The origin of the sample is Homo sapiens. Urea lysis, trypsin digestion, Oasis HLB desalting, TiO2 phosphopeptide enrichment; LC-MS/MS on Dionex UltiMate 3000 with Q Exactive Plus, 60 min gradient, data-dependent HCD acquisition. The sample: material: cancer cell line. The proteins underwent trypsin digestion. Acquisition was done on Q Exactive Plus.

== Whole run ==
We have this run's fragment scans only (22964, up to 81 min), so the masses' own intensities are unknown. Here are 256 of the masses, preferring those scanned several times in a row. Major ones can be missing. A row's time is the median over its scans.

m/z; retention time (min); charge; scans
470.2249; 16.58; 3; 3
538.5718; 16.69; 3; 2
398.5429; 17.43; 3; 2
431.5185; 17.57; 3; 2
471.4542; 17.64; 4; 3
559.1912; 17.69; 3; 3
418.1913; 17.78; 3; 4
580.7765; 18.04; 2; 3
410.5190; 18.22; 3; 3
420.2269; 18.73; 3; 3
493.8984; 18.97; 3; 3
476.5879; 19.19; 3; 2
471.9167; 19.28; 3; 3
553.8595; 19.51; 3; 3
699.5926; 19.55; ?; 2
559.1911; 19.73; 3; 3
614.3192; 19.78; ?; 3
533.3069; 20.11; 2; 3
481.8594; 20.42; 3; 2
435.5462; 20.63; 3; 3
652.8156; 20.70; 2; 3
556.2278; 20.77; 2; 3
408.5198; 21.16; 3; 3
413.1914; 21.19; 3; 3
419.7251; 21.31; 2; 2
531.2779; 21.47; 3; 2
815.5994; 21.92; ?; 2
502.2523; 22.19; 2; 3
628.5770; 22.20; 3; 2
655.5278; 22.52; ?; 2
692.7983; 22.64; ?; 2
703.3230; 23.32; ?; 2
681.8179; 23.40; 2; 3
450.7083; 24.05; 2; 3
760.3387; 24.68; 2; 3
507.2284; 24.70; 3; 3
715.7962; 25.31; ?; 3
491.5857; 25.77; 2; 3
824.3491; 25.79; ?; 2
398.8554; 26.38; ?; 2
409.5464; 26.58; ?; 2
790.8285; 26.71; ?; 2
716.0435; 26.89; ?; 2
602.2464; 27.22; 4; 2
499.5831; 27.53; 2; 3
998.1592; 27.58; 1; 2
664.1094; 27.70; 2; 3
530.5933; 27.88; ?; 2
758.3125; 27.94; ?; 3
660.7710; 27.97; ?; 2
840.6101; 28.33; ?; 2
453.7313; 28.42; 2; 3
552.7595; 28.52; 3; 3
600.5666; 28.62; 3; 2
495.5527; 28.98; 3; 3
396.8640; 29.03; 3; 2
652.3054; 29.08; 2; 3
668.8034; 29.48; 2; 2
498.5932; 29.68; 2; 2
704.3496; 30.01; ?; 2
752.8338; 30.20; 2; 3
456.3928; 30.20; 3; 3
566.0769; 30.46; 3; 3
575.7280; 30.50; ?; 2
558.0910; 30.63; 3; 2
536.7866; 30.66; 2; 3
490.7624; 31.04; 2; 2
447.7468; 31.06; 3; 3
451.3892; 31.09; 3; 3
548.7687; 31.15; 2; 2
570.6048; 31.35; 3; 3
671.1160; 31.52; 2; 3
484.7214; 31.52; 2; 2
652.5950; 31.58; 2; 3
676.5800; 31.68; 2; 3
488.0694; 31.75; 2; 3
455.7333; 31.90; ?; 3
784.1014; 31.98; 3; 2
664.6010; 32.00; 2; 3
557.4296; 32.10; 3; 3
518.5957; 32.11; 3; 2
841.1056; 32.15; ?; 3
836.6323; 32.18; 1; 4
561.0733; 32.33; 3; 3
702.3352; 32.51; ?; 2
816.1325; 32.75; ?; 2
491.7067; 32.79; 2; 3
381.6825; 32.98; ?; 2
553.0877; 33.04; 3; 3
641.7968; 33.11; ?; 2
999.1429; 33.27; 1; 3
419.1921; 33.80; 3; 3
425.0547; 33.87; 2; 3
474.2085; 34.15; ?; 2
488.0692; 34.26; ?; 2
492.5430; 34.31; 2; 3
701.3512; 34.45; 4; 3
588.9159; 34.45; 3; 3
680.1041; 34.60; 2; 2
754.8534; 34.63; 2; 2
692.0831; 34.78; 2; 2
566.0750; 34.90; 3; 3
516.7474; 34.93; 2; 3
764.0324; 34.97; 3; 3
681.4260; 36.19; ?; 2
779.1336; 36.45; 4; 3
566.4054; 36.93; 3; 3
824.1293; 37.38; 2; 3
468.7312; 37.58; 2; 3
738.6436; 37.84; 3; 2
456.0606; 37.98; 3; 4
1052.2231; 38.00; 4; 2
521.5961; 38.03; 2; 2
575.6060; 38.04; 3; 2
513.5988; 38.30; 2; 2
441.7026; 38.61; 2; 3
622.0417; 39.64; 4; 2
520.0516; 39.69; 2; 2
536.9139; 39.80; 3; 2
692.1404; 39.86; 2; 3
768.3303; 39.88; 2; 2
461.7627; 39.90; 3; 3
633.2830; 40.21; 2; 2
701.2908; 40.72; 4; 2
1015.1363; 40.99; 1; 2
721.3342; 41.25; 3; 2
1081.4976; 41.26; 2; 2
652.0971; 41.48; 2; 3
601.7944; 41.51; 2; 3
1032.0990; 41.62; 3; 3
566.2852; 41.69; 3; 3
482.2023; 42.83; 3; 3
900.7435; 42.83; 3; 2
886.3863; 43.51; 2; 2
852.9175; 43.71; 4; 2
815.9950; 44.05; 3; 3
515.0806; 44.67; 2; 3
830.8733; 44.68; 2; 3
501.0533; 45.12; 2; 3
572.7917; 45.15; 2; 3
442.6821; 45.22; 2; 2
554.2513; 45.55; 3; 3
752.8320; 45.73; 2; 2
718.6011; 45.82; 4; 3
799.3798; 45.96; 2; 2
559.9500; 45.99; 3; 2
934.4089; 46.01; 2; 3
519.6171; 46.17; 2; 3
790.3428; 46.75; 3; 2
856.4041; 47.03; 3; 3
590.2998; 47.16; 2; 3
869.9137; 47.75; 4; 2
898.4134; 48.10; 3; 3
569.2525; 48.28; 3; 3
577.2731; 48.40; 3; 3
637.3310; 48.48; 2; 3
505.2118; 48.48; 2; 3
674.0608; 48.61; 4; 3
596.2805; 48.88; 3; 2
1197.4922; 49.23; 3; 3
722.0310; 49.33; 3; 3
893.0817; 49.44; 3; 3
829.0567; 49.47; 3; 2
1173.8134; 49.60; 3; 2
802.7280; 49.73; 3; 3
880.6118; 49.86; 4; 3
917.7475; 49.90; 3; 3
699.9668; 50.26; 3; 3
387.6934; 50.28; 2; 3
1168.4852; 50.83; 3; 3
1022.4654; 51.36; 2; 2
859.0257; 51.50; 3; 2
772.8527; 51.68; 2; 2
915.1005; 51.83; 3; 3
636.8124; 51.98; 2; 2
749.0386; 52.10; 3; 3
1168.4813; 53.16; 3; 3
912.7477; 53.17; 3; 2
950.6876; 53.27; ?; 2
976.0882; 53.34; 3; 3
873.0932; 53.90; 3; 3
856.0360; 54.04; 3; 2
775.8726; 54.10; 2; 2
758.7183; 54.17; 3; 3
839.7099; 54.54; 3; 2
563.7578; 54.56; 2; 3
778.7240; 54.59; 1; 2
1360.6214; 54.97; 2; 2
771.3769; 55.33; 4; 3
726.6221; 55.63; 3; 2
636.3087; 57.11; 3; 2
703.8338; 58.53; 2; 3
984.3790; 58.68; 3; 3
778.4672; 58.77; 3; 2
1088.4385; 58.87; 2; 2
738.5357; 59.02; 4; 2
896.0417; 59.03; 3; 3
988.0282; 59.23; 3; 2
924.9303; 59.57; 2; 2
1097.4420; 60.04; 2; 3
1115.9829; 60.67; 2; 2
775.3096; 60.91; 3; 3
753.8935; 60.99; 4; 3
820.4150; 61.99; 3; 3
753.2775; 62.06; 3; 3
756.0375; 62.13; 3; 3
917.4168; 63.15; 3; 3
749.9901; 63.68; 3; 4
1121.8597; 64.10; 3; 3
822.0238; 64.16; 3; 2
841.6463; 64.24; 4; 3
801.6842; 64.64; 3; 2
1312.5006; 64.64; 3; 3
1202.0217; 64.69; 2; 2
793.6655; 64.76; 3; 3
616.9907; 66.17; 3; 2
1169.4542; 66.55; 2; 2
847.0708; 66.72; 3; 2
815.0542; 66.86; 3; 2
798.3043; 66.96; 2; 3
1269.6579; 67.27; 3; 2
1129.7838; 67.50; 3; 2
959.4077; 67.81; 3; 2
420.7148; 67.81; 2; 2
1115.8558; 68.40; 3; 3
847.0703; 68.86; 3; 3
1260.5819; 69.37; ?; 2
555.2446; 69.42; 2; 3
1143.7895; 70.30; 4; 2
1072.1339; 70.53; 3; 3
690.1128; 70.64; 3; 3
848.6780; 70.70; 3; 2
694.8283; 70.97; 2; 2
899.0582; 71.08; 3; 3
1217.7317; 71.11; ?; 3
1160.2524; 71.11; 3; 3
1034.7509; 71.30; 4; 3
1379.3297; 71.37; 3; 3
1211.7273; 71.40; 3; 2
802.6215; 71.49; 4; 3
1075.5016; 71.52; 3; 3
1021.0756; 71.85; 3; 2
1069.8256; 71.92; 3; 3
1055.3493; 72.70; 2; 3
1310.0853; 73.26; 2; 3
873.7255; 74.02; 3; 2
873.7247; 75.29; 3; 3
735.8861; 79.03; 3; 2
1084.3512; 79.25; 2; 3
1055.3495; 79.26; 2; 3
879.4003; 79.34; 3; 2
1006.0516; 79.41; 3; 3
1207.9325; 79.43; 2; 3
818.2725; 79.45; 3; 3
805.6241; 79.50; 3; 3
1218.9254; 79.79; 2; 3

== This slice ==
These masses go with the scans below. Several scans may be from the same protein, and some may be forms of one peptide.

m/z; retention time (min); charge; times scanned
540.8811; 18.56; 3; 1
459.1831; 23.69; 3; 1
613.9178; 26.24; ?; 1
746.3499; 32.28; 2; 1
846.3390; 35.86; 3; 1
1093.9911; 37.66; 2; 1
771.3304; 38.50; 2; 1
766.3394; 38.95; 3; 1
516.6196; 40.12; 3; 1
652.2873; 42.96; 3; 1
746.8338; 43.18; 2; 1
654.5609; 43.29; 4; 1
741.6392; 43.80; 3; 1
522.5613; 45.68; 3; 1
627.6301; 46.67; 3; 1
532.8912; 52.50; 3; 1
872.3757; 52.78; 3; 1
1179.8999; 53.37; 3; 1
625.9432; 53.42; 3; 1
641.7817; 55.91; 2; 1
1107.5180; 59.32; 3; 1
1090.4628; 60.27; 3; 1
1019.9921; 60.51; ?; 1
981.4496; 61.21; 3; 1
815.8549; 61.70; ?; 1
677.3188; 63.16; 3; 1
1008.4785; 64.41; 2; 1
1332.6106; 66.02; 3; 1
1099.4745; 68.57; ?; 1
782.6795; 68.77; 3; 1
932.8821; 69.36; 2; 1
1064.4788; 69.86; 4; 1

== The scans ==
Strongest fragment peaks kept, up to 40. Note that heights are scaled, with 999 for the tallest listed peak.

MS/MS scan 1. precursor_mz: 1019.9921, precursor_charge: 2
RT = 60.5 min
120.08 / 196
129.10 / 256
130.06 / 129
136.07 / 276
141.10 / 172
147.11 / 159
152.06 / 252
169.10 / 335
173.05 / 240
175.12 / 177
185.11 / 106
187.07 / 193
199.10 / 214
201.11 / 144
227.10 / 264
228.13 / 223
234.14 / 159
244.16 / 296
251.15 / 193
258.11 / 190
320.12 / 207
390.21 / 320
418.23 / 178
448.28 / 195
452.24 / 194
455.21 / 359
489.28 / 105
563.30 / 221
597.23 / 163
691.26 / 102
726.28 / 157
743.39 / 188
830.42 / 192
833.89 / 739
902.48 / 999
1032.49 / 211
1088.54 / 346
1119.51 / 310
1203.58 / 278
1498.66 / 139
Matches:
#1 NLSELQDTS(ph)LQQLVSQR, 40%
#2 NLSELQDT(ph)SLQQLVSQR, 35%
#3 NLS(ph)ELQDTSLQQLVSQR, 10%
The site of the modification is ambiguous.
From: Deoxynucleotidyltransferase terminal-interacting protein 2 (DNTTIP2, Q5QJE6)
Labelled peaks (best match):
ion	m/z
y1	175.12
b2	228.13
y3	390.21
y4	489.28

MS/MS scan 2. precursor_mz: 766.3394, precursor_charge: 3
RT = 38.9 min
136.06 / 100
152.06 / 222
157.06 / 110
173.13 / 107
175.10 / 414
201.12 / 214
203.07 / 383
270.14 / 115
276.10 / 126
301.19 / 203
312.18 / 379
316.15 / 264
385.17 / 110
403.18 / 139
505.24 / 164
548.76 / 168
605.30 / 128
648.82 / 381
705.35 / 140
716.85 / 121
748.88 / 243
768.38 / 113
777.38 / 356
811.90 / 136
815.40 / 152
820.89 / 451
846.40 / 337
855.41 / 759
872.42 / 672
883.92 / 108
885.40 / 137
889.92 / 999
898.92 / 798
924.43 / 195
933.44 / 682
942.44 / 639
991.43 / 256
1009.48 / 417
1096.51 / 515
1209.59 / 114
Matches:
#1 SDLSSSS(ph)GSLSLSHGSSSLEHR, 55%
#2 SDLSSS(ph)SGSLSLSHGSSSLEHR, 40%
The site of the modification is ambiguous.
From: Rho guanine nucleotide exchange factor 10 (ARHGEF10, O15013)
Labelled peaks (best match):
ion	m/z
int LS-CO	173.13
int LS	201.12
b2	203.07
y2	312.18
b3	316.15
b4-H2O	385.17
b4	403.18
y9^2+	505.24
y10^2+	548.76
y11^2+	605.30
y12^2+	648.82
y13^2+	705.35
y14^2+	748.88
y15-H2O^2+	768.38
y15^2+	777.38
y16-H3PO4^2+	811.90
y7	815.40
y8	872.42
y18-H3PO4^2+	898.92
y19-H3PO4^2+	942.44
y19^2+	991.43
y9	1009.48
y10	1096.51
y11	1209.59

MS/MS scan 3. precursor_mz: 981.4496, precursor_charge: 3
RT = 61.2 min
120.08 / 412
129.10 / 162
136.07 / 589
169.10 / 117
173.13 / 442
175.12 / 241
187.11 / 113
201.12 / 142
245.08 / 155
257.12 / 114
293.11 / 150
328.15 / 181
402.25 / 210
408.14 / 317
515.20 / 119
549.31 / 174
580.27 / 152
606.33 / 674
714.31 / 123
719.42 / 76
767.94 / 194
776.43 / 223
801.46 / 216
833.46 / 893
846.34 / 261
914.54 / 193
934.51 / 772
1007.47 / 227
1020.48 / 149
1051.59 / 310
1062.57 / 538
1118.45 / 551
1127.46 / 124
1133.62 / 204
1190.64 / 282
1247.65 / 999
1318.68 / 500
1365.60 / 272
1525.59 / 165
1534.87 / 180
Matches:
#1 VPADQS(ph)PAGSGAYEDVAGGAQTGGLGFNLR, 85%
#2 VPADQSPAGS(ph)GAYEDVAGGAQTGGLGFNLR, 15%
The site of the modification is ambiguous.
From: Tyrosine-protein phosphatase non-receptor type 18 (PTPN18, Q99952)
Labelled peaks (best match):
ion	m/z
immonium F	120.08
immonium Y	136.07
int PA	169.10
y1	175.12
int ED	245.08
int GAQ	257.12
int YE	293.11
y3	402.25
int YED	408.14
y4	549.31
b6-H3PO4	580.27
y5	606.33
y6	719.42
y7	776.43
y8	833.46
b8	846.34
y9	934.51
y10	1062.57
b12	1118.45
y11	1133.62
y12	1190.64
y13	1247.65
y14	1318.68
b15	1525.59

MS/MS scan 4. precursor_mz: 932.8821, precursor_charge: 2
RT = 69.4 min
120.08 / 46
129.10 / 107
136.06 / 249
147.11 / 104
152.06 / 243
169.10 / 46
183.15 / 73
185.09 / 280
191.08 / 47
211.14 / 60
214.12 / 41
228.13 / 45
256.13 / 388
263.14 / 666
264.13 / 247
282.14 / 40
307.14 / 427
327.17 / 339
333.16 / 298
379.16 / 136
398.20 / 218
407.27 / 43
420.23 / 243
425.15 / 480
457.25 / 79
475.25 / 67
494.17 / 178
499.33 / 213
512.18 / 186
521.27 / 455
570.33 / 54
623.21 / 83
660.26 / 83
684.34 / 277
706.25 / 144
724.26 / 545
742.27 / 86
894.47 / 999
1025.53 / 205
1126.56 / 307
Matches:
#1 (pyro)-QPS(ph)M(ox)SETMPLYTLC(cam)K, 50%
#2 (pyro)-QPSM(ox)S(ph)ETMPLYTLC(cam)K, 50%
The site of the modification is ambiguous.
From: RNA polymerase II subunit A C-terminal domain phosphatase (CTDP1, Q9Y5B0)
Labelled peaks (best match):
ion	m/z
y1-H2O	129.10
y1	147.11
int PL-CO	183.15
b2-H2O	191.08
int PL	211.14
y2	307.14
y3	420.23
b4-H3PO4	425.15
b5-H3PO4	512.18
y4	521.27
y5	684.34
b7-H3PO4	742.27
y7	894.47
y8	1025.53
y9	1126.56

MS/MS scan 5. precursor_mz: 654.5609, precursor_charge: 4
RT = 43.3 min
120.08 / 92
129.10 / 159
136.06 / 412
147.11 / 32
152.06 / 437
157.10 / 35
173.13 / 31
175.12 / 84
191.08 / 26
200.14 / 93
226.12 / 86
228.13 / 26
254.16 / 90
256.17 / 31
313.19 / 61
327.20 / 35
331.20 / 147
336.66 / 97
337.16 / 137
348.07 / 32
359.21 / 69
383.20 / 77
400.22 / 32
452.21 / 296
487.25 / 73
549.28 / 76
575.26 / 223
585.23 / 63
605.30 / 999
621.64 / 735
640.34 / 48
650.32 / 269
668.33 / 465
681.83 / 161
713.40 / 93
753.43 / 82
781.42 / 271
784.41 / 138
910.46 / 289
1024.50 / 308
Matches:
#1 RPEPSTLENITDDKYATVSS(ph)PSK, 75%
#2 RPEPSTLENITDDKYATVS(ph)SPSK, 15%
The site of the modification is ambiguous.
From: OTU domain-containing protein 4 (OTUD4, Q01804)
Labelled peaks (best match):
ion	m/z
y1-H2O	129.10
y1	147.11
b2	254.16
y3-H2O	313.19
y3	331.20
b3	383.20
y4-H3PO4	400.22
y5-H3PO4	487.25
b5-H2O	549.28
y5	585.23
a6	640.34
b6-H2O	650.32
b6	668.33
b7	781.42
b8	910.46
b9	1024.50

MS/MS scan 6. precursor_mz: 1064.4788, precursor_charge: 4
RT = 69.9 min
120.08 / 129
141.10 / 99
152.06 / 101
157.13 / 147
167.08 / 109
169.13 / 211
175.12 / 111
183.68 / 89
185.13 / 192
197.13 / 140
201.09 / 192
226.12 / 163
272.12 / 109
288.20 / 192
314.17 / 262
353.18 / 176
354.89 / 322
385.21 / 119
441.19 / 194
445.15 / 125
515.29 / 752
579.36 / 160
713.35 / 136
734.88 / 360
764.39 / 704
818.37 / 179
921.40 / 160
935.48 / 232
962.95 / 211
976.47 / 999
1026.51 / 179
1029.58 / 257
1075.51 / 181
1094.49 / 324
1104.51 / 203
Matches:
#1 LAEAPSPAPTPS(ph)PTPVEDLGPQTSTS(ph)PGRLS(ph)PDFAEELR, 35%
#2 LAEAPSPAPTPSPT(ph)PVEDLGPQTSTS(ph)PGRLS(ph)PDFAEELR, 20%
#3 LAEAPS(ph)PAPTPSPTPVEDLGPQTSTS(ph)PGRLS(ph)PDFAEELR, 15%
#4 LAEAPSPAPT(ph)PSPTPVEDLGPQTSTS(ph)PGRLS(ph)PDFAEELR, 5%
The site of the modification is ambiguous.
From: a variant or close relative of Protein scribble homolog (SCRIB, Q14160), if the peptide is right
Labelled peaks (best match):
ion	m/z
immonium F	120.08
a2	157.13
int PV-CO	169.13
y1	175.12
b2	185.13
int PV	197.13
int AE	201.09
int PQ	226.12
int AEA	272.12
y2	288.20
b3	314.17
int APSP	353.18
b4	385.21
int PVED	441.19
y13-H3PO4^2+	734.88
y6	764.39
y14-H3PO4^2+	818.37
b10	935.48
y17-H3PO4^2+	962.95
y8	976.47

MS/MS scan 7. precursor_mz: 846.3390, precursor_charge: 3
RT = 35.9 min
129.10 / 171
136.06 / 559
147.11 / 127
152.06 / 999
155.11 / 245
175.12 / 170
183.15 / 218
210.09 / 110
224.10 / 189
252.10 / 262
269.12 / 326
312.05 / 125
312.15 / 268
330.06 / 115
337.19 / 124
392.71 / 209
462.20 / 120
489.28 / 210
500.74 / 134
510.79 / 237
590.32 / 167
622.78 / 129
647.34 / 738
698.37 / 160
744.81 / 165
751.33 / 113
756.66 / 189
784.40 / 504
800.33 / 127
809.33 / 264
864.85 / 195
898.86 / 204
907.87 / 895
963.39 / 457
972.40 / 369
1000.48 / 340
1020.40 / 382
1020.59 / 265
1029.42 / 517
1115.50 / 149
Matches:
#1 NGPLNES(ph)QEDEEDSEHGTSLNR, 99%
From: Serine/threonine-protein kinase TAO3 (TAOK3, Q9H2K8)
Labelled peaks:
ion	m/z
y1	175.12
b3-NH3	252.10
b3	269.12
y7^2+	392.71
y4	489.28
y9^2+	500.74
y5	590.32
y11^2+	622.78
y6	647.34
y13^2+	744.81
y7	784.40
y14-H2O^2+	800.33
y14^2+	809.33
y15-NH3^2+	864.85
y16-H3PO4^2+	907.87
y17-H3PO4^2+	972.40
y9	1000.48
y18-H3PO4^2+	1029.42
y10	1115.50

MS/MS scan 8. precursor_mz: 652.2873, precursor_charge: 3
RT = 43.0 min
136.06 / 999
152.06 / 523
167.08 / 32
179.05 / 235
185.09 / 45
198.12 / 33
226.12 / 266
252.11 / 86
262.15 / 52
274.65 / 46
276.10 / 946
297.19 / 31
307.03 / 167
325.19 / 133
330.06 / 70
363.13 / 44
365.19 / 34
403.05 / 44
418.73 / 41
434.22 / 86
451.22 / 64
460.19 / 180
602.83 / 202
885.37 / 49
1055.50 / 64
Matches:
#1 NHLS(ph)PQQGGATPQVPSPC(cam), 95%
From: Sentrin-specific protease 3 (SENP3, Q9H4L4)
Labelled peaks:
ion	m/z
y1	179.05
b2	252.11
y2	276.10
int PQV	325.19
y3	363.13
b3	365.19
b4-H3PO4	434.22
b9-H3PO4^2+	451.22
y4	460.19
b7	885.37

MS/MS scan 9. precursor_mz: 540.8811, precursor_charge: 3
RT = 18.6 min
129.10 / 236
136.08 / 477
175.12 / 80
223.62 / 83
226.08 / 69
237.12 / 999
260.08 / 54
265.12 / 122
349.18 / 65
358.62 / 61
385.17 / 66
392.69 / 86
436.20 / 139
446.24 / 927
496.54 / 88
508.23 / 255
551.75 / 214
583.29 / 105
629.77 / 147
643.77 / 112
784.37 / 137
Matches:
#1 TYS(ph)SSGSSGGSHPSSR, 60%
#2 TYSS(ph)SGSSGGSHPSSR, 35%
The site of the modification is ambiguous.
From: Abl interactor 2 (ABI2, Q9NYB9)
Labelled peaks (best match):
ion	m/z
immonium Y	136.08
y1	175.12
y4^2+	223.62
a2	237.12
b2	265.12
y3	349.18
y8^2+	392.69
y9^2+	436.20
y4	446.24
y11^2+	508.23
y12^2+	551.75
y5	583.29
y14-H3PO4^2+	629.77
y8	784.37

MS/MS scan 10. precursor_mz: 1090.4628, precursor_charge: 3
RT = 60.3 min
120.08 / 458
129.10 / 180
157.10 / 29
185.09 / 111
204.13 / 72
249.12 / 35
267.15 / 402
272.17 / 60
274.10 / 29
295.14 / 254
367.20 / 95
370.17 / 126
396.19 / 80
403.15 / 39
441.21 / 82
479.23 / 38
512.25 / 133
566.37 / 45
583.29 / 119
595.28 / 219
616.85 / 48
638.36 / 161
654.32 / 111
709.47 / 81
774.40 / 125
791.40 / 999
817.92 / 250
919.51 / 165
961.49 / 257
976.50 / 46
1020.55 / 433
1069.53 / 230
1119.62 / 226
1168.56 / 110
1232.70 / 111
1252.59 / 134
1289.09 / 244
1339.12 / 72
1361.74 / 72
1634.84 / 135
Matches:
#1 FFTTGS(ph)DS(ph)ESESSLSGEELVTKPVGGNYGK, 60%
#2 FFTT(ph)GSDS(ph)ESESSLSGEELVTKPVGGNYGK, 25%
The site of the modification is ambiguous.
From: Eukaryotic translation initiation factor 3 subunit C-like protein (EIF3CL, B5ME19) (or a close relative)
Labelled peaks (best match):
ion	m/z
immonium F	120.08
y1-H2O	129.10
int VG	157.10
y2	204.13
int FT	249.12
a2	267.15
int SGE	274.10
b2	295.14
y3	367.20
b3	396.19
int SGEE	403.15
b4-H2O	479.23
y6	595.28
y12^2+	616.85
y8	791.40
y16^2+	817.92
y9	919.51
y19^2+	961.49
y10	1020.55
y21^2+	1069.53
y11	1119.62
y23-H3PO4^2+	1168.56
y12	1232.70
y13	1361.74
y16	1634.84

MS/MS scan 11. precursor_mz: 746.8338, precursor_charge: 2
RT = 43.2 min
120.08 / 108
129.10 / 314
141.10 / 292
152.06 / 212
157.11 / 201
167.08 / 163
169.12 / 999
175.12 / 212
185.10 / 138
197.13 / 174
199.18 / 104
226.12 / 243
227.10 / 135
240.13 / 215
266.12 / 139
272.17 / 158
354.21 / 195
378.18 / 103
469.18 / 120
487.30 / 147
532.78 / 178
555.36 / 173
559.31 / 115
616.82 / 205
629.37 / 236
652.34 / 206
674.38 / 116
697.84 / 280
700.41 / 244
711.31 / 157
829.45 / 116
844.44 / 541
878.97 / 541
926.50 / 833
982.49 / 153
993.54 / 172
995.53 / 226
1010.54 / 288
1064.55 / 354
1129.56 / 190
Matches:
#1 APAC(cam)S(ph)PEAAAAQLR, 99%
From: F-BAR domain only protein 1 (FCHO1, O14526)
Labelled peaks:
ion	m/z
a2	141.10
y1	175.12
b3	240.13
b5-H3PO4	469.18
y4	487.30
y6	629.37
p-H3PO4^2+	697.84
y7	700.41
y13^2+	711.31
y8	829.45
y9	926.50
y10-H3PO4	995.53

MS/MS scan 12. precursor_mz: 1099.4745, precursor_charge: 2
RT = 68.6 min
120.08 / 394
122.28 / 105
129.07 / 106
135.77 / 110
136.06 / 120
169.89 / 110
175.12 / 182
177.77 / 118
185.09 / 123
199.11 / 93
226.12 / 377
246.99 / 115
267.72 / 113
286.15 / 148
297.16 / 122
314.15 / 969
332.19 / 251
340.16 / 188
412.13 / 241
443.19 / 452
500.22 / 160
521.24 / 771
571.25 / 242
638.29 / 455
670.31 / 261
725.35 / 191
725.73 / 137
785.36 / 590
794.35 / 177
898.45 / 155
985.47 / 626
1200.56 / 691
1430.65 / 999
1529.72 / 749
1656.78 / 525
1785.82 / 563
Matches:
#1 S(ph)PFEGAVTESQSLFSDNFR, 99%
From: Isoform 2 of CCR4-NOT transcription complex subunit 4 (CNOT4, O95628-2) (or a close relative)
Labelled peaks:
ion	m/z
immonium F	120.08
int GA	129.07
y1	175.12
b3-H3PO4	314.15
b3	412.13
b4-H3PO4	443.19
b5-H3PO4	500.22
b6-H3PO4	571.25
y5	638.29
b7-H3PO4	670.31
y6	785.36
y8	985.47
y10	1200.56
y12	1430.65
y13	1529.72

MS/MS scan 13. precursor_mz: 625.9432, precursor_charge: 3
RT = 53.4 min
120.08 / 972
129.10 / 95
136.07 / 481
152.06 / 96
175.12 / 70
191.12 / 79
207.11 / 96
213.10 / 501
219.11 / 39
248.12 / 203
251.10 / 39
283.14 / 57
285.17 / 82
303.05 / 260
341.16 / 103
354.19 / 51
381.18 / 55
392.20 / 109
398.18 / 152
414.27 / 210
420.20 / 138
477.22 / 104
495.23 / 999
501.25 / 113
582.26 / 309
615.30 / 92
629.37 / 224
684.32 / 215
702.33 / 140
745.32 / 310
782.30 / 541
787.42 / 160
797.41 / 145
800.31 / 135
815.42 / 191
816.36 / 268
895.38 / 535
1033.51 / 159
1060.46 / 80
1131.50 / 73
Matches:
#1 RQS(ph)FGGSLFAYSPGGAHG, 99%
From: AT-rich interactive domain-containing protein 3A (ARID3A, Q99856)
Labelled peaks:
ion	m/z
immonium F	120.08
immonium Y	136.07
int FA-CO	191.12
y2	213.10
int FA	219.11
y6^2+	248.12
int YS	251.10
int PGGA	283.14
b2	285.17
y4	341.16
b3-H3PO4	354.19
y5	398.18
int PGGAH	420.20
y6	495.23
b4-H3PO4	501.25
y7	582.26
b6-H3PO4	615.30
b7-H3PO4	702.33
y8	745.32
b7-H2O	782.30
b7	800.31
b8-H3PO4	815.42
y9	816.36
b8-H2O	895.38
b10-H3PO4	1033.51
b9	1060.46
b10	1131.50

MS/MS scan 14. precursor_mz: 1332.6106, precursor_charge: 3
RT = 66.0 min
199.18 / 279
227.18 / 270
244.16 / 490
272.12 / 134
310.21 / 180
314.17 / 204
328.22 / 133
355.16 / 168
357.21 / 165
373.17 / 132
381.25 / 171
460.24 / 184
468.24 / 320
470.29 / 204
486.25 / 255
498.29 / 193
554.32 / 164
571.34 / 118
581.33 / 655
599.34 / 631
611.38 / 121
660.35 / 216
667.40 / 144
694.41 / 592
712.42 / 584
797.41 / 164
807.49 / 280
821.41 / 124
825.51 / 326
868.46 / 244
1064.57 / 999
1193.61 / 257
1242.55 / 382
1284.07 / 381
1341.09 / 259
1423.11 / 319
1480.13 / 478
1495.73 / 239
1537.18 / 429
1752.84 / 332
Matches:
#1 LLTAAELLLDYDT(ph)GSEEAEEGAESSQEPVAHTVSEPK, 50%
#2 LLTAAELLLDYDTGS(ph)EEAEEGAESSQEPVAHTVSEPK, 45%
The site of the modification is ambiguous.
From: SAM and SH3 domain-containing protein 3 (SASH3, O75995)
Labelled peaks (best match):
ion	m/z
a2	199.18
b2	227.18
y2	244.16
int AAE	272.12
b3-H2O	310.21
int AEL	314.17
b3	328.22
int LTAA	357.21
int TAAE	373.17
b4-H2O	381.25
y4	460.24
b5	470.29
a6	571.34
b6-H2O	581.33
b6	599.34
y6	660.35
b7-H2O	694.41
b7	712.42
y7	797.41
b8-H2O	807.49
b8	825.51
y8	868.46
y10	1064.57
y11	1193.61
y24^2+	1242.55
y25-H3PO4^2+	1284.07
y27-H3PO4^2+	1423.11
y14	1495.73
y29-H3PO4^2+	1537.18
y17	1752.84

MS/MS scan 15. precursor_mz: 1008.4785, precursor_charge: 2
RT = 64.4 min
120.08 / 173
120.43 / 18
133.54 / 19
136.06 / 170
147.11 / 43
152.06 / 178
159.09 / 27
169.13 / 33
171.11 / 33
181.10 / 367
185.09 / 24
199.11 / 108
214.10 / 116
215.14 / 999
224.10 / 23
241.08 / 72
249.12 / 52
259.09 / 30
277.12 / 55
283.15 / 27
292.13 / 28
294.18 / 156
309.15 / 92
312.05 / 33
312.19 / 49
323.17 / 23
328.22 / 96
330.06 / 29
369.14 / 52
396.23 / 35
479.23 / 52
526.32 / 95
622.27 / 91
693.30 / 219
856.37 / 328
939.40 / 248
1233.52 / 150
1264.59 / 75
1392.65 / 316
Matches:
#1 RGS(ph)LQAYTFEEQPTLPV, 99%
From: E3 ubiquitin-protein ligase NEDD4 (NEDD4, P46934)
Labelled peaks:
ion	m/z
immonium F	120.08
int PT-CO	171.11
int PT-H2O	181.10
int PT	199.11
y2	215.14
int EE-H2O	241.08
int TF	249.12
int EE	259.09
int FE	277.12
b3-H3PO4	283.15
int PTL-H2O	294.18
int PTL	312.19
y3	328.22
b4-H3PO4	396.23
y5	526.32
b5	622.27
b6	693.30
b7	856.37
b8-H2O	939.40
b10	1233.52
b11-H3PO4	1264.59
b12-H3PO4	1392.65

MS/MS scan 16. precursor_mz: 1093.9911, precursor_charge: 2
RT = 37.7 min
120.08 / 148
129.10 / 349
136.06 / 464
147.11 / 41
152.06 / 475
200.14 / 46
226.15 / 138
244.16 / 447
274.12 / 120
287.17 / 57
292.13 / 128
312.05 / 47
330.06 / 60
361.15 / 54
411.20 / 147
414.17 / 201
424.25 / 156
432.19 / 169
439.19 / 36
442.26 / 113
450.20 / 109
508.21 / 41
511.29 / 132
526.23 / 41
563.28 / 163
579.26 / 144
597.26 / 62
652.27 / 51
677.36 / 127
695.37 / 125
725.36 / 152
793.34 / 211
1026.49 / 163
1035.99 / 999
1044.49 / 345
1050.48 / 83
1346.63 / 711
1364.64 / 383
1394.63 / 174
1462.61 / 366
Matches:
#1 FSGFSAKPNNSGEAPSS(ph)PTPK, 70%
#2 FSGFSAKPNNSGEAPSSPT(ph)PK, 15%
#3 FSGFSAKPNNSGEAPS(ph)SPTPK, 10%
The site of the modification is ambiguous.
From: DNA ligase 3 (LIG3, P49916)
Labelled peaks (best match):
ion	m/z
immonium F	120.08
y1-H2O	129.10
y1	147.11
y2-H2O	226.15
y2	244.16
b3-H2O	274.12
int SAK	287.17
b3	292.13
y4-H2O	424.25
y4	442.26
b5-H2O	508.21
y5-H3PO4	511.29
b5	526.23
b6-H2O	579.26
b6	597.26
y7-H3PO4	695.37
b7	725.36
y7	793.34
y14-H3PO4	1364.64
b14	1394.63
y14	1462.61

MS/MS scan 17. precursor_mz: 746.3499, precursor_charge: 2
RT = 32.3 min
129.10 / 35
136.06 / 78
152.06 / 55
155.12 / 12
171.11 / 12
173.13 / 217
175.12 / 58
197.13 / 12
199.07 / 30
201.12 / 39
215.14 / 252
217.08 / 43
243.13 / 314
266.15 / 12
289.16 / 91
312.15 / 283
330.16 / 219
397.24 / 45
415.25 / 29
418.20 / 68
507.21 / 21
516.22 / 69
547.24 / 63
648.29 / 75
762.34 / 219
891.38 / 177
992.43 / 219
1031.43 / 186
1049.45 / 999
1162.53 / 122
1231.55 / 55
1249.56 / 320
Matches:
#1 EISIDGDRHT(ph)LR, 25%
#2 LESGM(ox)QNMSIHTK, 10%
The fragments do not clearly separate these candidates.
From: Titin (TTN, Q8WZ42), if the peptide is right
Labelled peaks (best match):
ion	m/z
int IS-CO	173.13
y1	175.12
int IS	201.12
a2	215.14
b2	243.13
b3-H2O	312.15
b3	330.16
y8-H2O^2+	516.22
y8-H2O	1031.43
y8	1049.45
y9	1162.53
y10-H2O	1231.55
y10	1249.56

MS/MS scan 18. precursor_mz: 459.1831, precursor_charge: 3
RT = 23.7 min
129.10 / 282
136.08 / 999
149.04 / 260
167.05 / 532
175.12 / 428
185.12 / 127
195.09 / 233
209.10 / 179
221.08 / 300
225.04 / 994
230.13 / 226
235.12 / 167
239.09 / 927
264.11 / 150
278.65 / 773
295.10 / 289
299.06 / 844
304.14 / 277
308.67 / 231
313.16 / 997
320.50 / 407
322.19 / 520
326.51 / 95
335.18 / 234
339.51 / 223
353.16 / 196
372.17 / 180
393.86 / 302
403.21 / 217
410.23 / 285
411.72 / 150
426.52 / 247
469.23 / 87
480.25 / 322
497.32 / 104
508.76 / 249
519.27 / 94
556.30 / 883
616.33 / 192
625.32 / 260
Matches:
#1 YGHS(ph)KS(ph)PHFR, 85%
#2 Y(ph)GHSKS(ph)PHFR, 10%
The site of the modification is ambiguous.
From: Probable RNA-binding protein 23 (RBM23, Q86U06)
Labelled peaks (best match):
ion	m/z
immonium Y	136.08
y1	175.12
y3^2+	230.13
y4^2+	278.65
y5-H3PO4^2+	313.16
y2	322.19
p-H3PO4^3+	426.52
y4	556.30
y5-H3PO4	625.32

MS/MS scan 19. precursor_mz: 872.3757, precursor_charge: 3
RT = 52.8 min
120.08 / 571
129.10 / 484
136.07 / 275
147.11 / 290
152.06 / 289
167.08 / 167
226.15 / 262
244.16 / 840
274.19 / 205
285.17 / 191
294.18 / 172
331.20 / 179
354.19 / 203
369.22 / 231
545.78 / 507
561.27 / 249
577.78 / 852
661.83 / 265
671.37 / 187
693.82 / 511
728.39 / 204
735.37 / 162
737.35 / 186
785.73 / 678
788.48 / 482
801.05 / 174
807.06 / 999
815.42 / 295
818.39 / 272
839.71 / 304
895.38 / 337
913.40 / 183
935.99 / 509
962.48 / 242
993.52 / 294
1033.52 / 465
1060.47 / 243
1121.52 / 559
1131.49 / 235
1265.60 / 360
Relative to scan 13, the neutral mass is about 739.30 Da heavier. Recurring here: scan 13's b2, b9 and b10.
Matches:
#1 RQS(ph)FGGSLFAYS(ph)PGGAHGM(ox)LSSPK, 75%
#2 RQSFGGS(ph)LFAYS(ph)PGGAHGM(ox)LSSPK, 10%
The site of the modification is ambiguous.
From: AT-rich interactive domain-containing protein 3A (ARID3A, Q99856)
Labelled peaks (best match):
ion	m/z
immonium F	120.08
y1-H2O	129.10
immonium Y	136.07
y1	147.11
y2-H2O	226.15
y2	244.16
b2	285.17
y3	331.20
b3-H3PO4	354.19
y12-CH4SO^2+	545.78
y12^2+	577.78
y7-CH4SO	671.37
y14-H3PO4^2+	693.82
y7	735.37
b8-H3PO4	815.42
p-H3PO4^3+	839.71
b8-H2O	895.38
b8	913.40
b9-H3PO4	962.48
y11-CH4SO	993.52
b10-H3PO4	1033.52
b9	1060.47
b10	1131.49

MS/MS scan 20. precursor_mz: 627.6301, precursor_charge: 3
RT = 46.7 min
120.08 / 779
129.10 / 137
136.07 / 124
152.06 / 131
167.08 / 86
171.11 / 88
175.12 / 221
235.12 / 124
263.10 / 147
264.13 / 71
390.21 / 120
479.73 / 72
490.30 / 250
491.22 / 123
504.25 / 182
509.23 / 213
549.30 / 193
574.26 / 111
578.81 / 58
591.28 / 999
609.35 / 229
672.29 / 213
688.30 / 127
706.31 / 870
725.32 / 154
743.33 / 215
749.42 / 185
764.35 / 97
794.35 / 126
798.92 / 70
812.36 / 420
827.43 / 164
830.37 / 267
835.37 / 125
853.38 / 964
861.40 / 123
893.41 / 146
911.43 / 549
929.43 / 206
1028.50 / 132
Matches:
#1 EELHYASVVFDSNTNR, 99%
From: CMRF35-like molecule 8 (CD300A, Q9UGN4)
Labelled peaks:
ion	m/z
immonium F	120.08
y1	175.12
int FD	263.10
y3	390.21
b4-H2O	491.22
y4	504.25
b4	509.23
y5-NH3	574.26
y5	591.28
b5	672.29
y6-H2O	688.30
y6	706.31
b6-H2O	725.32
b6	743.33
b7-H2O	812.36
b7	830.37
y7-H2O	835.37
y7	853.38
b8-H2O	911.43
b8	929.43
b9	1028.50

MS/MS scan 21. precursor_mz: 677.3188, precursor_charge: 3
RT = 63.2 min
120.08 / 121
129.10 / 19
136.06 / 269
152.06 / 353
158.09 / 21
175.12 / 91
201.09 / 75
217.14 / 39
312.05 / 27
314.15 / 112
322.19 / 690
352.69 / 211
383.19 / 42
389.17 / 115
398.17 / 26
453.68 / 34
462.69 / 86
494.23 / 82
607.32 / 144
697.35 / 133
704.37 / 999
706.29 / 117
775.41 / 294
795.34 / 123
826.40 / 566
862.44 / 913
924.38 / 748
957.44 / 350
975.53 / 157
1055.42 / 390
Matches:
#1 S(ph)RADLTAEMISAPLGDFR, 85%
#2 SRADLT(ph)AEMISAPLGDFR, 15%
The site of the modification is ambiguous.
From: Cdc42 effector protein 4 (CDC42EP4, Q9H3Q1)
Labelled peaks (best match):
ion	m/z
immonium F	120.08
y1-NH3	158.09
y1	175.12
int AE	201.09
y2	322.19
y6^2+	352.69
int PLGD	383.19
b7-H2O^2+	389.17
b7^2+	398.17
b8-H2O^2+	453.68
b8^2+	462.69
y4	494.23
y5	607.32
b7-H3PO4	697.35
y6	704.37
b6-H2O	706.29
y7	775.41
b7	795.34
b8-H3PO4	826.40
y8	862.44
b8	924.38
b9-H3PO4	957.44
b9	1055.42

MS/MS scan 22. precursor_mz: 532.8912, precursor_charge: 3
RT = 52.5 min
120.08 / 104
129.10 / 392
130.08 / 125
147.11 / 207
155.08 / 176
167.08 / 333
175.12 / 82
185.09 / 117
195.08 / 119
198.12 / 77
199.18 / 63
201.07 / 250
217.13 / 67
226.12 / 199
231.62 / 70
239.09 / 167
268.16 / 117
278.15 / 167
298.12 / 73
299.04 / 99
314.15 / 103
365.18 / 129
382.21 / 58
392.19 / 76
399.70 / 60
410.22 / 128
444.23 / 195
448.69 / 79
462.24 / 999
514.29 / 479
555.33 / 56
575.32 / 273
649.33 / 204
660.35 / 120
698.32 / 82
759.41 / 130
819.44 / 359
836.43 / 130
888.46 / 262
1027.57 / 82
Matches:
#1 MS(ph)PSKS(ph)PFLPSMK, 80%
#2 MS(ph)PS(ph)KSPFLPSMK, 20%
The site of the modification is ambiguous.
From: AT-rich interactive domain-containing protein 1B (ARID1B, Q8NFD5)
Labelled peaks (best match):
ion	m/z
immonium F	120.08
y1-H2O	129.10
y1-NH3	130.08
y1	147.11
int PS-H2O	167.08
int PS	185.09
b2-H3PO4	201.07
y4^2+	231.62
y2	278.15
b3-H3PO4	298.12
b2	299.04
y3	365.18
y7^2+	410.22
y4-H2O	444.23
y4	462.24
y5	575.32
y7	819.44
y8-H3PO4	888.46

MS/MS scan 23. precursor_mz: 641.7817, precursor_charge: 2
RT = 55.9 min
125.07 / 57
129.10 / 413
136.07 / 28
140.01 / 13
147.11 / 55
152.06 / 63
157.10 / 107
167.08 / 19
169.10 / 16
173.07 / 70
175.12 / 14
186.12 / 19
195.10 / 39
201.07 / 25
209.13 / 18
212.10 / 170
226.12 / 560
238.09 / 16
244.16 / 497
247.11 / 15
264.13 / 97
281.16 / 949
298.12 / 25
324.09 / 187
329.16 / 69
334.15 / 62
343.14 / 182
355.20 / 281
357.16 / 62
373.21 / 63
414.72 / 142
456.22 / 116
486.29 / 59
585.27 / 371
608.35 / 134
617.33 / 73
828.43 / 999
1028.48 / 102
Matches:
#1 GVS(ph)MPNMLEPK, 99%
From: Actin-binding LIM protein 1 (ABLIM1, O14639)
Labelled peaks:
ion	m/z
a2	129.10
y1	147.11
b2	157.10
int PN	212.10
b3-H3PO4	226.12
y2	244.16
b3	324.09
int MPN	343.14
y3-H2O	355.20
b4-H3PO4	357.16
y3	373.21
y7^2+	414.72
int PNML	456.22
y4	486.29
int PNMLE	585.27
y5	617.33
y7	828.43

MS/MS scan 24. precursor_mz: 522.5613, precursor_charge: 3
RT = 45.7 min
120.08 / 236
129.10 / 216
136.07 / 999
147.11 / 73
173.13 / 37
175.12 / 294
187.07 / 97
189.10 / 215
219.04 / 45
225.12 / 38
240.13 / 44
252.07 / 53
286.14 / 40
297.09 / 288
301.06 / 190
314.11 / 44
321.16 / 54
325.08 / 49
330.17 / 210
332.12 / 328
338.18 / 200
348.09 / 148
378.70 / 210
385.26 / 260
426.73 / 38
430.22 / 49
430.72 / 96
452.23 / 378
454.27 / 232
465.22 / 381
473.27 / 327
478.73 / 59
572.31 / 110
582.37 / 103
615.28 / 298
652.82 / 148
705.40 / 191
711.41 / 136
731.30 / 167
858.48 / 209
Matches: no confident match

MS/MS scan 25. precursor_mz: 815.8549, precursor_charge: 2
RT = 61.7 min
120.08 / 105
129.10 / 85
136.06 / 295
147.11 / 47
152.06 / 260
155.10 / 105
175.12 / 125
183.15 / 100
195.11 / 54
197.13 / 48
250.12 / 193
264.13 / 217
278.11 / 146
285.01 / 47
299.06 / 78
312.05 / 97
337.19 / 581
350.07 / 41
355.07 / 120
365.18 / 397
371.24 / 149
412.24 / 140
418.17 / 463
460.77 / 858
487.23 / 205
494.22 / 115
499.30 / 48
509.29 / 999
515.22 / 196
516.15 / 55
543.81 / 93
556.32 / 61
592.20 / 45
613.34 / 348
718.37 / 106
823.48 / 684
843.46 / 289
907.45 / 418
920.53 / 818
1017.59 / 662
Matches:
#1 (pyro)-QS(ph)PAS(ph)PPPLGGGAPVR, 99%
From: Protein scribble homolog (SCRIB, Q14160)
Labelled peaks:
ion	m/z
y1	175.12
int PP	195.11
int PV	197.13
b3-H3PO4	278.11
y3	371.24
y9^2+	412.24
y10^2+	460.77
y5	499.30
y11^2+	509.29
b5-H3PO4	516.15
y6	556.32
y7	613.34
y9	823.48
y10	920.53
y11	1017.59

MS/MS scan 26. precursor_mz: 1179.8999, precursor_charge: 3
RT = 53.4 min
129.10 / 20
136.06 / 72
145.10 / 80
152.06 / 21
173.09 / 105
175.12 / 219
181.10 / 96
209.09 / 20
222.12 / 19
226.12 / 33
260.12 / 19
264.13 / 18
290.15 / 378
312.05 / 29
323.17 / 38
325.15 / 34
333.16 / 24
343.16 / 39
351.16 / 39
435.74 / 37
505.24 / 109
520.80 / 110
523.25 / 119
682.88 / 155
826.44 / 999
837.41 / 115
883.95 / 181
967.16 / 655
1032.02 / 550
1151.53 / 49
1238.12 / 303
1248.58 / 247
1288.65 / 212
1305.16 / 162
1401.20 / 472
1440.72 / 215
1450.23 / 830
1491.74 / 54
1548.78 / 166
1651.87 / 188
Matches:
#1 TAST(ph)PTPPQTGGGLEPQAN(deam)GETPQVAVIVRPDDR, 90%
From: Eukaryotic translation initiation factor 4 gamma 1 (EIF4G1, Q04637)
Labelled peaks:
ion	m/z
a2	145.10
b2	173.09
y1	175.12
int PQ	226.12
b3	260.12
y2	290.15
int PPQ	323.17
b4-H3PO4	343.16
y7^2+	435.74
y9^2+	520.80
y12^2+	682.88
y15^2+	826.44
y16^2+	883.95
y19^2+	1032.02
y28^2+	1450.23
y29-H2O^2+	1491.74
y15	1651.87

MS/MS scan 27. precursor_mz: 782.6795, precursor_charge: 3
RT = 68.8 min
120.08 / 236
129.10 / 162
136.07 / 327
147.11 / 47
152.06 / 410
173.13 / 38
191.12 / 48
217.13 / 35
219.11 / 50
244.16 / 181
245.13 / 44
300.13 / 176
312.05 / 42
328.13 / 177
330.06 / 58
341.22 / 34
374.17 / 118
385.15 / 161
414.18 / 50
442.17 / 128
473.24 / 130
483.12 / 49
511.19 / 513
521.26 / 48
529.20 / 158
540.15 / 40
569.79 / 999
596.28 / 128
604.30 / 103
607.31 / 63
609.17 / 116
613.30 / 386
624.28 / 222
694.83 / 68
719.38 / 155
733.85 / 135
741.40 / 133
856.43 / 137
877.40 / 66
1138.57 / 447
Matches:
#1 (pyro)-QS(ph)FGGSLFAYSPGGAHGMLSSPK, 99%
From: AT-rich interactive domain-containing protein 3A (ARID3A, Q99856)
Labelled peaks:
ion	m/z
immonium F	120.08
y1-H2O	129.10
y1	147.11
int FA-CO	191.12
int FA	219.11
y2	244.16
b3-H3PO4	328.13
b4-H3PO4	385.15
b5-H3PO4	442.17
b4	483.12
y11^2+	521.26
b6-H3PO4	529.20
b5	540.15
y12^2+	569.79
y13-H2O^2+	604.30
b6-H2O	609.17
y13^2+	613.30
y14^2+	694.83
y7	719.38
y8	856.43
y12	1138.57

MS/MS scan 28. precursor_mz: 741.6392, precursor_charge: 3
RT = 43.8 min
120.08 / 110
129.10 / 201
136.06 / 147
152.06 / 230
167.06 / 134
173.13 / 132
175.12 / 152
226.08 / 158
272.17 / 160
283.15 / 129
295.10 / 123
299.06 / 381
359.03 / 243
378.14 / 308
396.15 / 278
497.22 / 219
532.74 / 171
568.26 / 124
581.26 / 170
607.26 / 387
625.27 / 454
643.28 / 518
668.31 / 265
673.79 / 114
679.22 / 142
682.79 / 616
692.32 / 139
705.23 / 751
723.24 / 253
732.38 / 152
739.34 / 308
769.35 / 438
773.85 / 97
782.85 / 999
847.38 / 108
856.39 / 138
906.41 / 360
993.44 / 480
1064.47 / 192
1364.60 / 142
Matches:
#1 ENS(ph)TFSINDAASHTSTMSSR, 70%
#2 ENST(ph)FSINDAASHTSTMSSR, 25%
The site of the modification is ambiguous.
From: Signal-induced proliferation-associated 1-like protein 1 (SIPA1L1, O43166)
Labelled peaks (best match):
ion	m/z
immonium F	120.08
y1	175.12
b2-H2O	226.08
y9^2+	497.22
y10^2+	532.74
y11^2+	568.26
y6	668.31
y13-H2O^2+	673.79
y13^2+	682.79
y14^2+	739.34
y7	769.35
y15-H2O^2+	773.85
y15^2+	782.85
y16-H2O^2+	847.38
y16^2+	856.39
y8	906.41
y9	993.44
y10	1064.47
y13	1364.60

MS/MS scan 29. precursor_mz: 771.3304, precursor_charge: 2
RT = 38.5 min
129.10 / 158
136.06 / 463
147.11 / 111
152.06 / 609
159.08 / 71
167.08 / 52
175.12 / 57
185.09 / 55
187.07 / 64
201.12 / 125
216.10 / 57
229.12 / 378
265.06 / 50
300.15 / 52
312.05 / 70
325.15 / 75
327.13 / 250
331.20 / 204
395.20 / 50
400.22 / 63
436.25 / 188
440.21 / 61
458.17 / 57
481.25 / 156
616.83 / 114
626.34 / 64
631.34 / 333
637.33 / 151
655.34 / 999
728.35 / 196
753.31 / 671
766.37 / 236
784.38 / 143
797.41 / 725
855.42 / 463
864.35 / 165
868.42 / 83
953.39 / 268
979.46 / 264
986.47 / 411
Matches:
#1 IDAGTMAEPSAS(ph)PSK, 95%
From: Uncharacterized protein C9orf40 (C9orf40, Q8IXQ3)
Labelled peaks:
ion	m/z
y1-H2O	129.10
y1	147.11
int GT	159.08
int PS-H2O	167.08
int PS	185.09
int DA	187.07
a2	201.12
b2	229.12
int S(ph)P	265.06
b3	300.15
y3	331.20
y4-H3PO4	400.22
b5-H2O	440.21
y7-H3PO4	655.34
y7	753.31
y8-H3PO4	784.38
y9-H3PO4	855.42
y8-H2O	864.35
y9	953.39
y10-H3PO4	986.47

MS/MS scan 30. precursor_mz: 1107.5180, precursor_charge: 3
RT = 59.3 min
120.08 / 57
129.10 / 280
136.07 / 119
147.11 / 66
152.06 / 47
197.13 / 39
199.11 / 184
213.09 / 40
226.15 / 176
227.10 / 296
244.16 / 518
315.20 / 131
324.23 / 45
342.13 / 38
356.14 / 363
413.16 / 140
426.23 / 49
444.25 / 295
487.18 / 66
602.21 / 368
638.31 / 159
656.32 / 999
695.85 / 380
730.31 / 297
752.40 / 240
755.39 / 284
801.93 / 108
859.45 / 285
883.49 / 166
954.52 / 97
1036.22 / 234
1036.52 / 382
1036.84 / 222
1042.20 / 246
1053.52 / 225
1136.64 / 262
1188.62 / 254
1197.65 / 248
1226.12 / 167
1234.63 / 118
Matches:
#1 PEEMDKPLISLHLVDSDS(ph)S(ph)LAKVPDEAPK, 35%
#2 PEEMDKPLISLHLVDS(ph)DS(ph)SLAKVPDEAPK, 30%
#3 PEEMDKPLISLHLVDS(ph)DSS(ph)LAKVPDEAPK, 30%
The site of the modification is ambiguous.
From: Metalloreductase STEAP3 (STEAP3, Q658P3)
Labelled peaks (best match):
ion	m/z
y1-H2O	129.10
y1	147.11
int VP	197.13
a2	199.11
int PD	213.09
y2-H2O	226.15
b2	227.10
y2	244.16
y3	315.20
int PLI	324.23
int PDE	342.13
b3	356.14
int PDEA	413.16
y4-H2O	426.23
y4	444.25
b4	487.18
b5	602.21
y6-H2O	638.31
y6	656.32
b12^2+	695.85
b6	730.31
b13^2+	752.40
y7	755.39
b14^2+	801.93
b15^2+	859.45
y8	883.49
y9	954.52
b9	1053.52
y11-H3PO4	1136.64
y11	1234.63

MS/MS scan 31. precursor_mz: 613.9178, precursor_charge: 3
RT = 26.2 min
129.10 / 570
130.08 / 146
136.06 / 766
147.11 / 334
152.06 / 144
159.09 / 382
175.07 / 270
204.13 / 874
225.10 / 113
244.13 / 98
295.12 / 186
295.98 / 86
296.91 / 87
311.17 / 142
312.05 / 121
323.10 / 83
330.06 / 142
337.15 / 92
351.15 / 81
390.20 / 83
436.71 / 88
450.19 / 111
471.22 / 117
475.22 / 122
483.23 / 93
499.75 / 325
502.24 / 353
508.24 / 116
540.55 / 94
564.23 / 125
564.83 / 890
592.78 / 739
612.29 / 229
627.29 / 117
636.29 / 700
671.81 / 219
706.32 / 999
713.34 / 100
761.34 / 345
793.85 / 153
Matches:
#1 DSQS(ph)ASGEERPPEADGK, 90%
#2 DS(ph)QSASGEERPPEADGK, 5%
The site of the modification is ambiguous.
From: Protein PRRC2A (PRRC2A, P48634)
Labelled peaks (best match):
ion	m/z
y1-H2O	129.10
y1-NH3	130.08
y1	147.11
a2	175.07
y2	204.13
y4	390.20
y9^2+	499.75
y11^2+	592.78
y12-H2O^2+	627.29
y12^2+	636.29
y13^2+	671.81
y14-H3PO4^2+	706.32
y7	713.34

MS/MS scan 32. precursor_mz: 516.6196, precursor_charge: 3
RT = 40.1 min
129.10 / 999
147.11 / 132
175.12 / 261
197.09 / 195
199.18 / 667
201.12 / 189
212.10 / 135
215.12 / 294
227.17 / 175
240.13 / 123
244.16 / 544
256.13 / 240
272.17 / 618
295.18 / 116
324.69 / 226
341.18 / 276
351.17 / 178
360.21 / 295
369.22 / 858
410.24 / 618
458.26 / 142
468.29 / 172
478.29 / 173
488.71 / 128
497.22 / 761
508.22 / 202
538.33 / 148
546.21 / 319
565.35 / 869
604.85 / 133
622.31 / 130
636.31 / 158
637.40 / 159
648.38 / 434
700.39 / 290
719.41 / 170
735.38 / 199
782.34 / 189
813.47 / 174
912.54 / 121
Matches:
#1 KLEVTEIVKPS(ph)PK, 99%
From: E3 ubiquitin-protein ligase RBBP6 (RBBP6, Q7Z6E9)
Labelled peaks:
ion	m/z
y1-H2O	129.10
y1	147.11
y2	244.16
y4-H3PO4	410.24
y4	508.22
y5-H3PO4	538.33
y11-H3PO4^2+	604.85
y5	636.31
y6-H3PO4	637.40
b6	700.39
y6	735.38
b7	813.47
b8	912.54

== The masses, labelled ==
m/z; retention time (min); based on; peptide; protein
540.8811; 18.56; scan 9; TYS(ph)SSGSSGGSHPSSR (site uncertain); ABI2
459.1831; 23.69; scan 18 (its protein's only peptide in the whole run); YGHS(ph)KS(ph)PHFR (site uncertain); RBM23 (rests on one peptide)
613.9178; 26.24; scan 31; DSQS(ph)ASGEERPPEADGK (site uncertain); PRRC2A
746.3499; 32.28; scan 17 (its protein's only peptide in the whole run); EISIDGDRHT(ph)LR (only a guess); TTN, if the peptide is right (rests on one peptide)
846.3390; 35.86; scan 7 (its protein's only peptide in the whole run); NGPLNES(ph)QEDEEDSEHGTSLNR; TAOK3 (rests on one peptide)
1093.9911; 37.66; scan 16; FSGFSAKPNNSGEAPSS(ph)PTPK (site uncertain); LIG3
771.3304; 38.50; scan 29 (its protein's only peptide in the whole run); IDAGTMAEPSAS(ph)PSK; C9orf40 (rests on one peptide)
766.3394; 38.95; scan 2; SDLSSSS(ph)GSLSLSHGSSSLEHR (site uncertain); ARHGEF10
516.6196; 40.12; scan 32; KLEVTEIVKPS(ph)PK; RBBP6
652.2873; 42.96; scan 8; NHLS(ph)PQQGGATPQVPSPC(cam); SENP3
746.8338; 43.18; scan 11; APAC(cam)S(ph)PEAAAAQLR; FCHO1
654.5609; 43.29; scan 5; RPEPSTLENITDDKYATVSS(ph)PSK (site uncertain); OTUD4
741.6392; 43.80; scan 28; ENS(ph)TFSINDAASHTSTMSSR (site uncertain); SIPA1L1
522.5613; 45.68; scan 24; unknown; -
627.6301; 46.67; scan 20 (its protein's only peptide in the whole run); EELHYASVVFDSNTNR; CD300A (rests on one peptide)
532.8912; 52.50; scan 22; MS(ph)PSKS(ph)PFLPSMK (site uncertain); ARID1B
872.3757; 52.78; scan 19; RQS(ph)FGGSLFAYS(ph)PGGAHGM(ox)LSSPK (site uncertain); ARID3A
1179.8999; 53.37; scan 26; TAST(ph)PTPPQTGGGLEPQAN(deam)GETPQVAVIVRPDDR; EIF4G1
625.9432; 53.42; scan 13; RQS(ph)FGGSLFAYSPGGAHG; ARID3A
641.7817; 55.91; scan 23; GVS(ph)MPNMLEPK; ABLIM1
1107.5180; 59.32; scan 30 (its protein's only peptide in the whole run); PEEMDKPLISLHLVDSDS(ph)S(ph)LAKVPDEAPK (site uncertain); STEAP3 (rests on one peptide)
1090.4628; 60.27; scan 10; FFTTGS(ph)DS(ph)ESESSLSGEELVTKPVGGNYGK (site uncertain); EIF3CL (or a close relative)
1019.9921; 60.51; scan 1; NLSELQDTS(ph)LQQLVSQR (site uncertain); DNTTIP2
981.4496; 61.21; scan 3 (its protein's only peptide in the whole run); VPADQS(ph)PAGSGAYEDVAGGAQTGGLGFNLR (site uncertain); PTPN18 (rests on one peptide)
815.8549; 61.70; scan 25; (pyro)-QS(ph)PAS(ph)PPPLGGGAPVR; SCRIB
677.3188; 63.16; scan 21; S(ph)RADLTAEMISAPLGDFR (site uncertain); CDC42EP4
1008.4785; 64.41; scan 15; RGS(ph)LQAYTFEEQPTLPV; NEDD4
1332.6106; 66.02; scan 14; LLTAAELLLDYDT(ph)GSEEAEEGAESSQEPVAHTVSEPK (site uncertain); SASH3
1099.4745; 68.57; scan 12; S(ph)PFEGAVTESQSLFSDNFR; CNOT4 (or a close relative)
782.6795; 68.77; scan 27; (pyro)-QS(ph)FGGSLFAYSPGGAHGMLSSPK; ARID3A
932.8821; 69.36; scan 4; (pyro)-QPS(ph)M(ox)SETMPLYTLC(cam)K (site uncertain); CTDP1
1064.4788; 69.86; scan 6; LAEAPSPAPTPS(ph)PTPVEDLGPQTSTS(ph)PGRLS(ph)PDFAEELR (only a guess); a variant or close relative of SCRIB, if the peptide is right

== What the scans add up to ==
- Scans 13, 19 and 27: 3 peptides of AT-rich interactive domain-containing protein 3A (ARID3A, Q99856). These scans cover residues 351-374 of its 593 residues.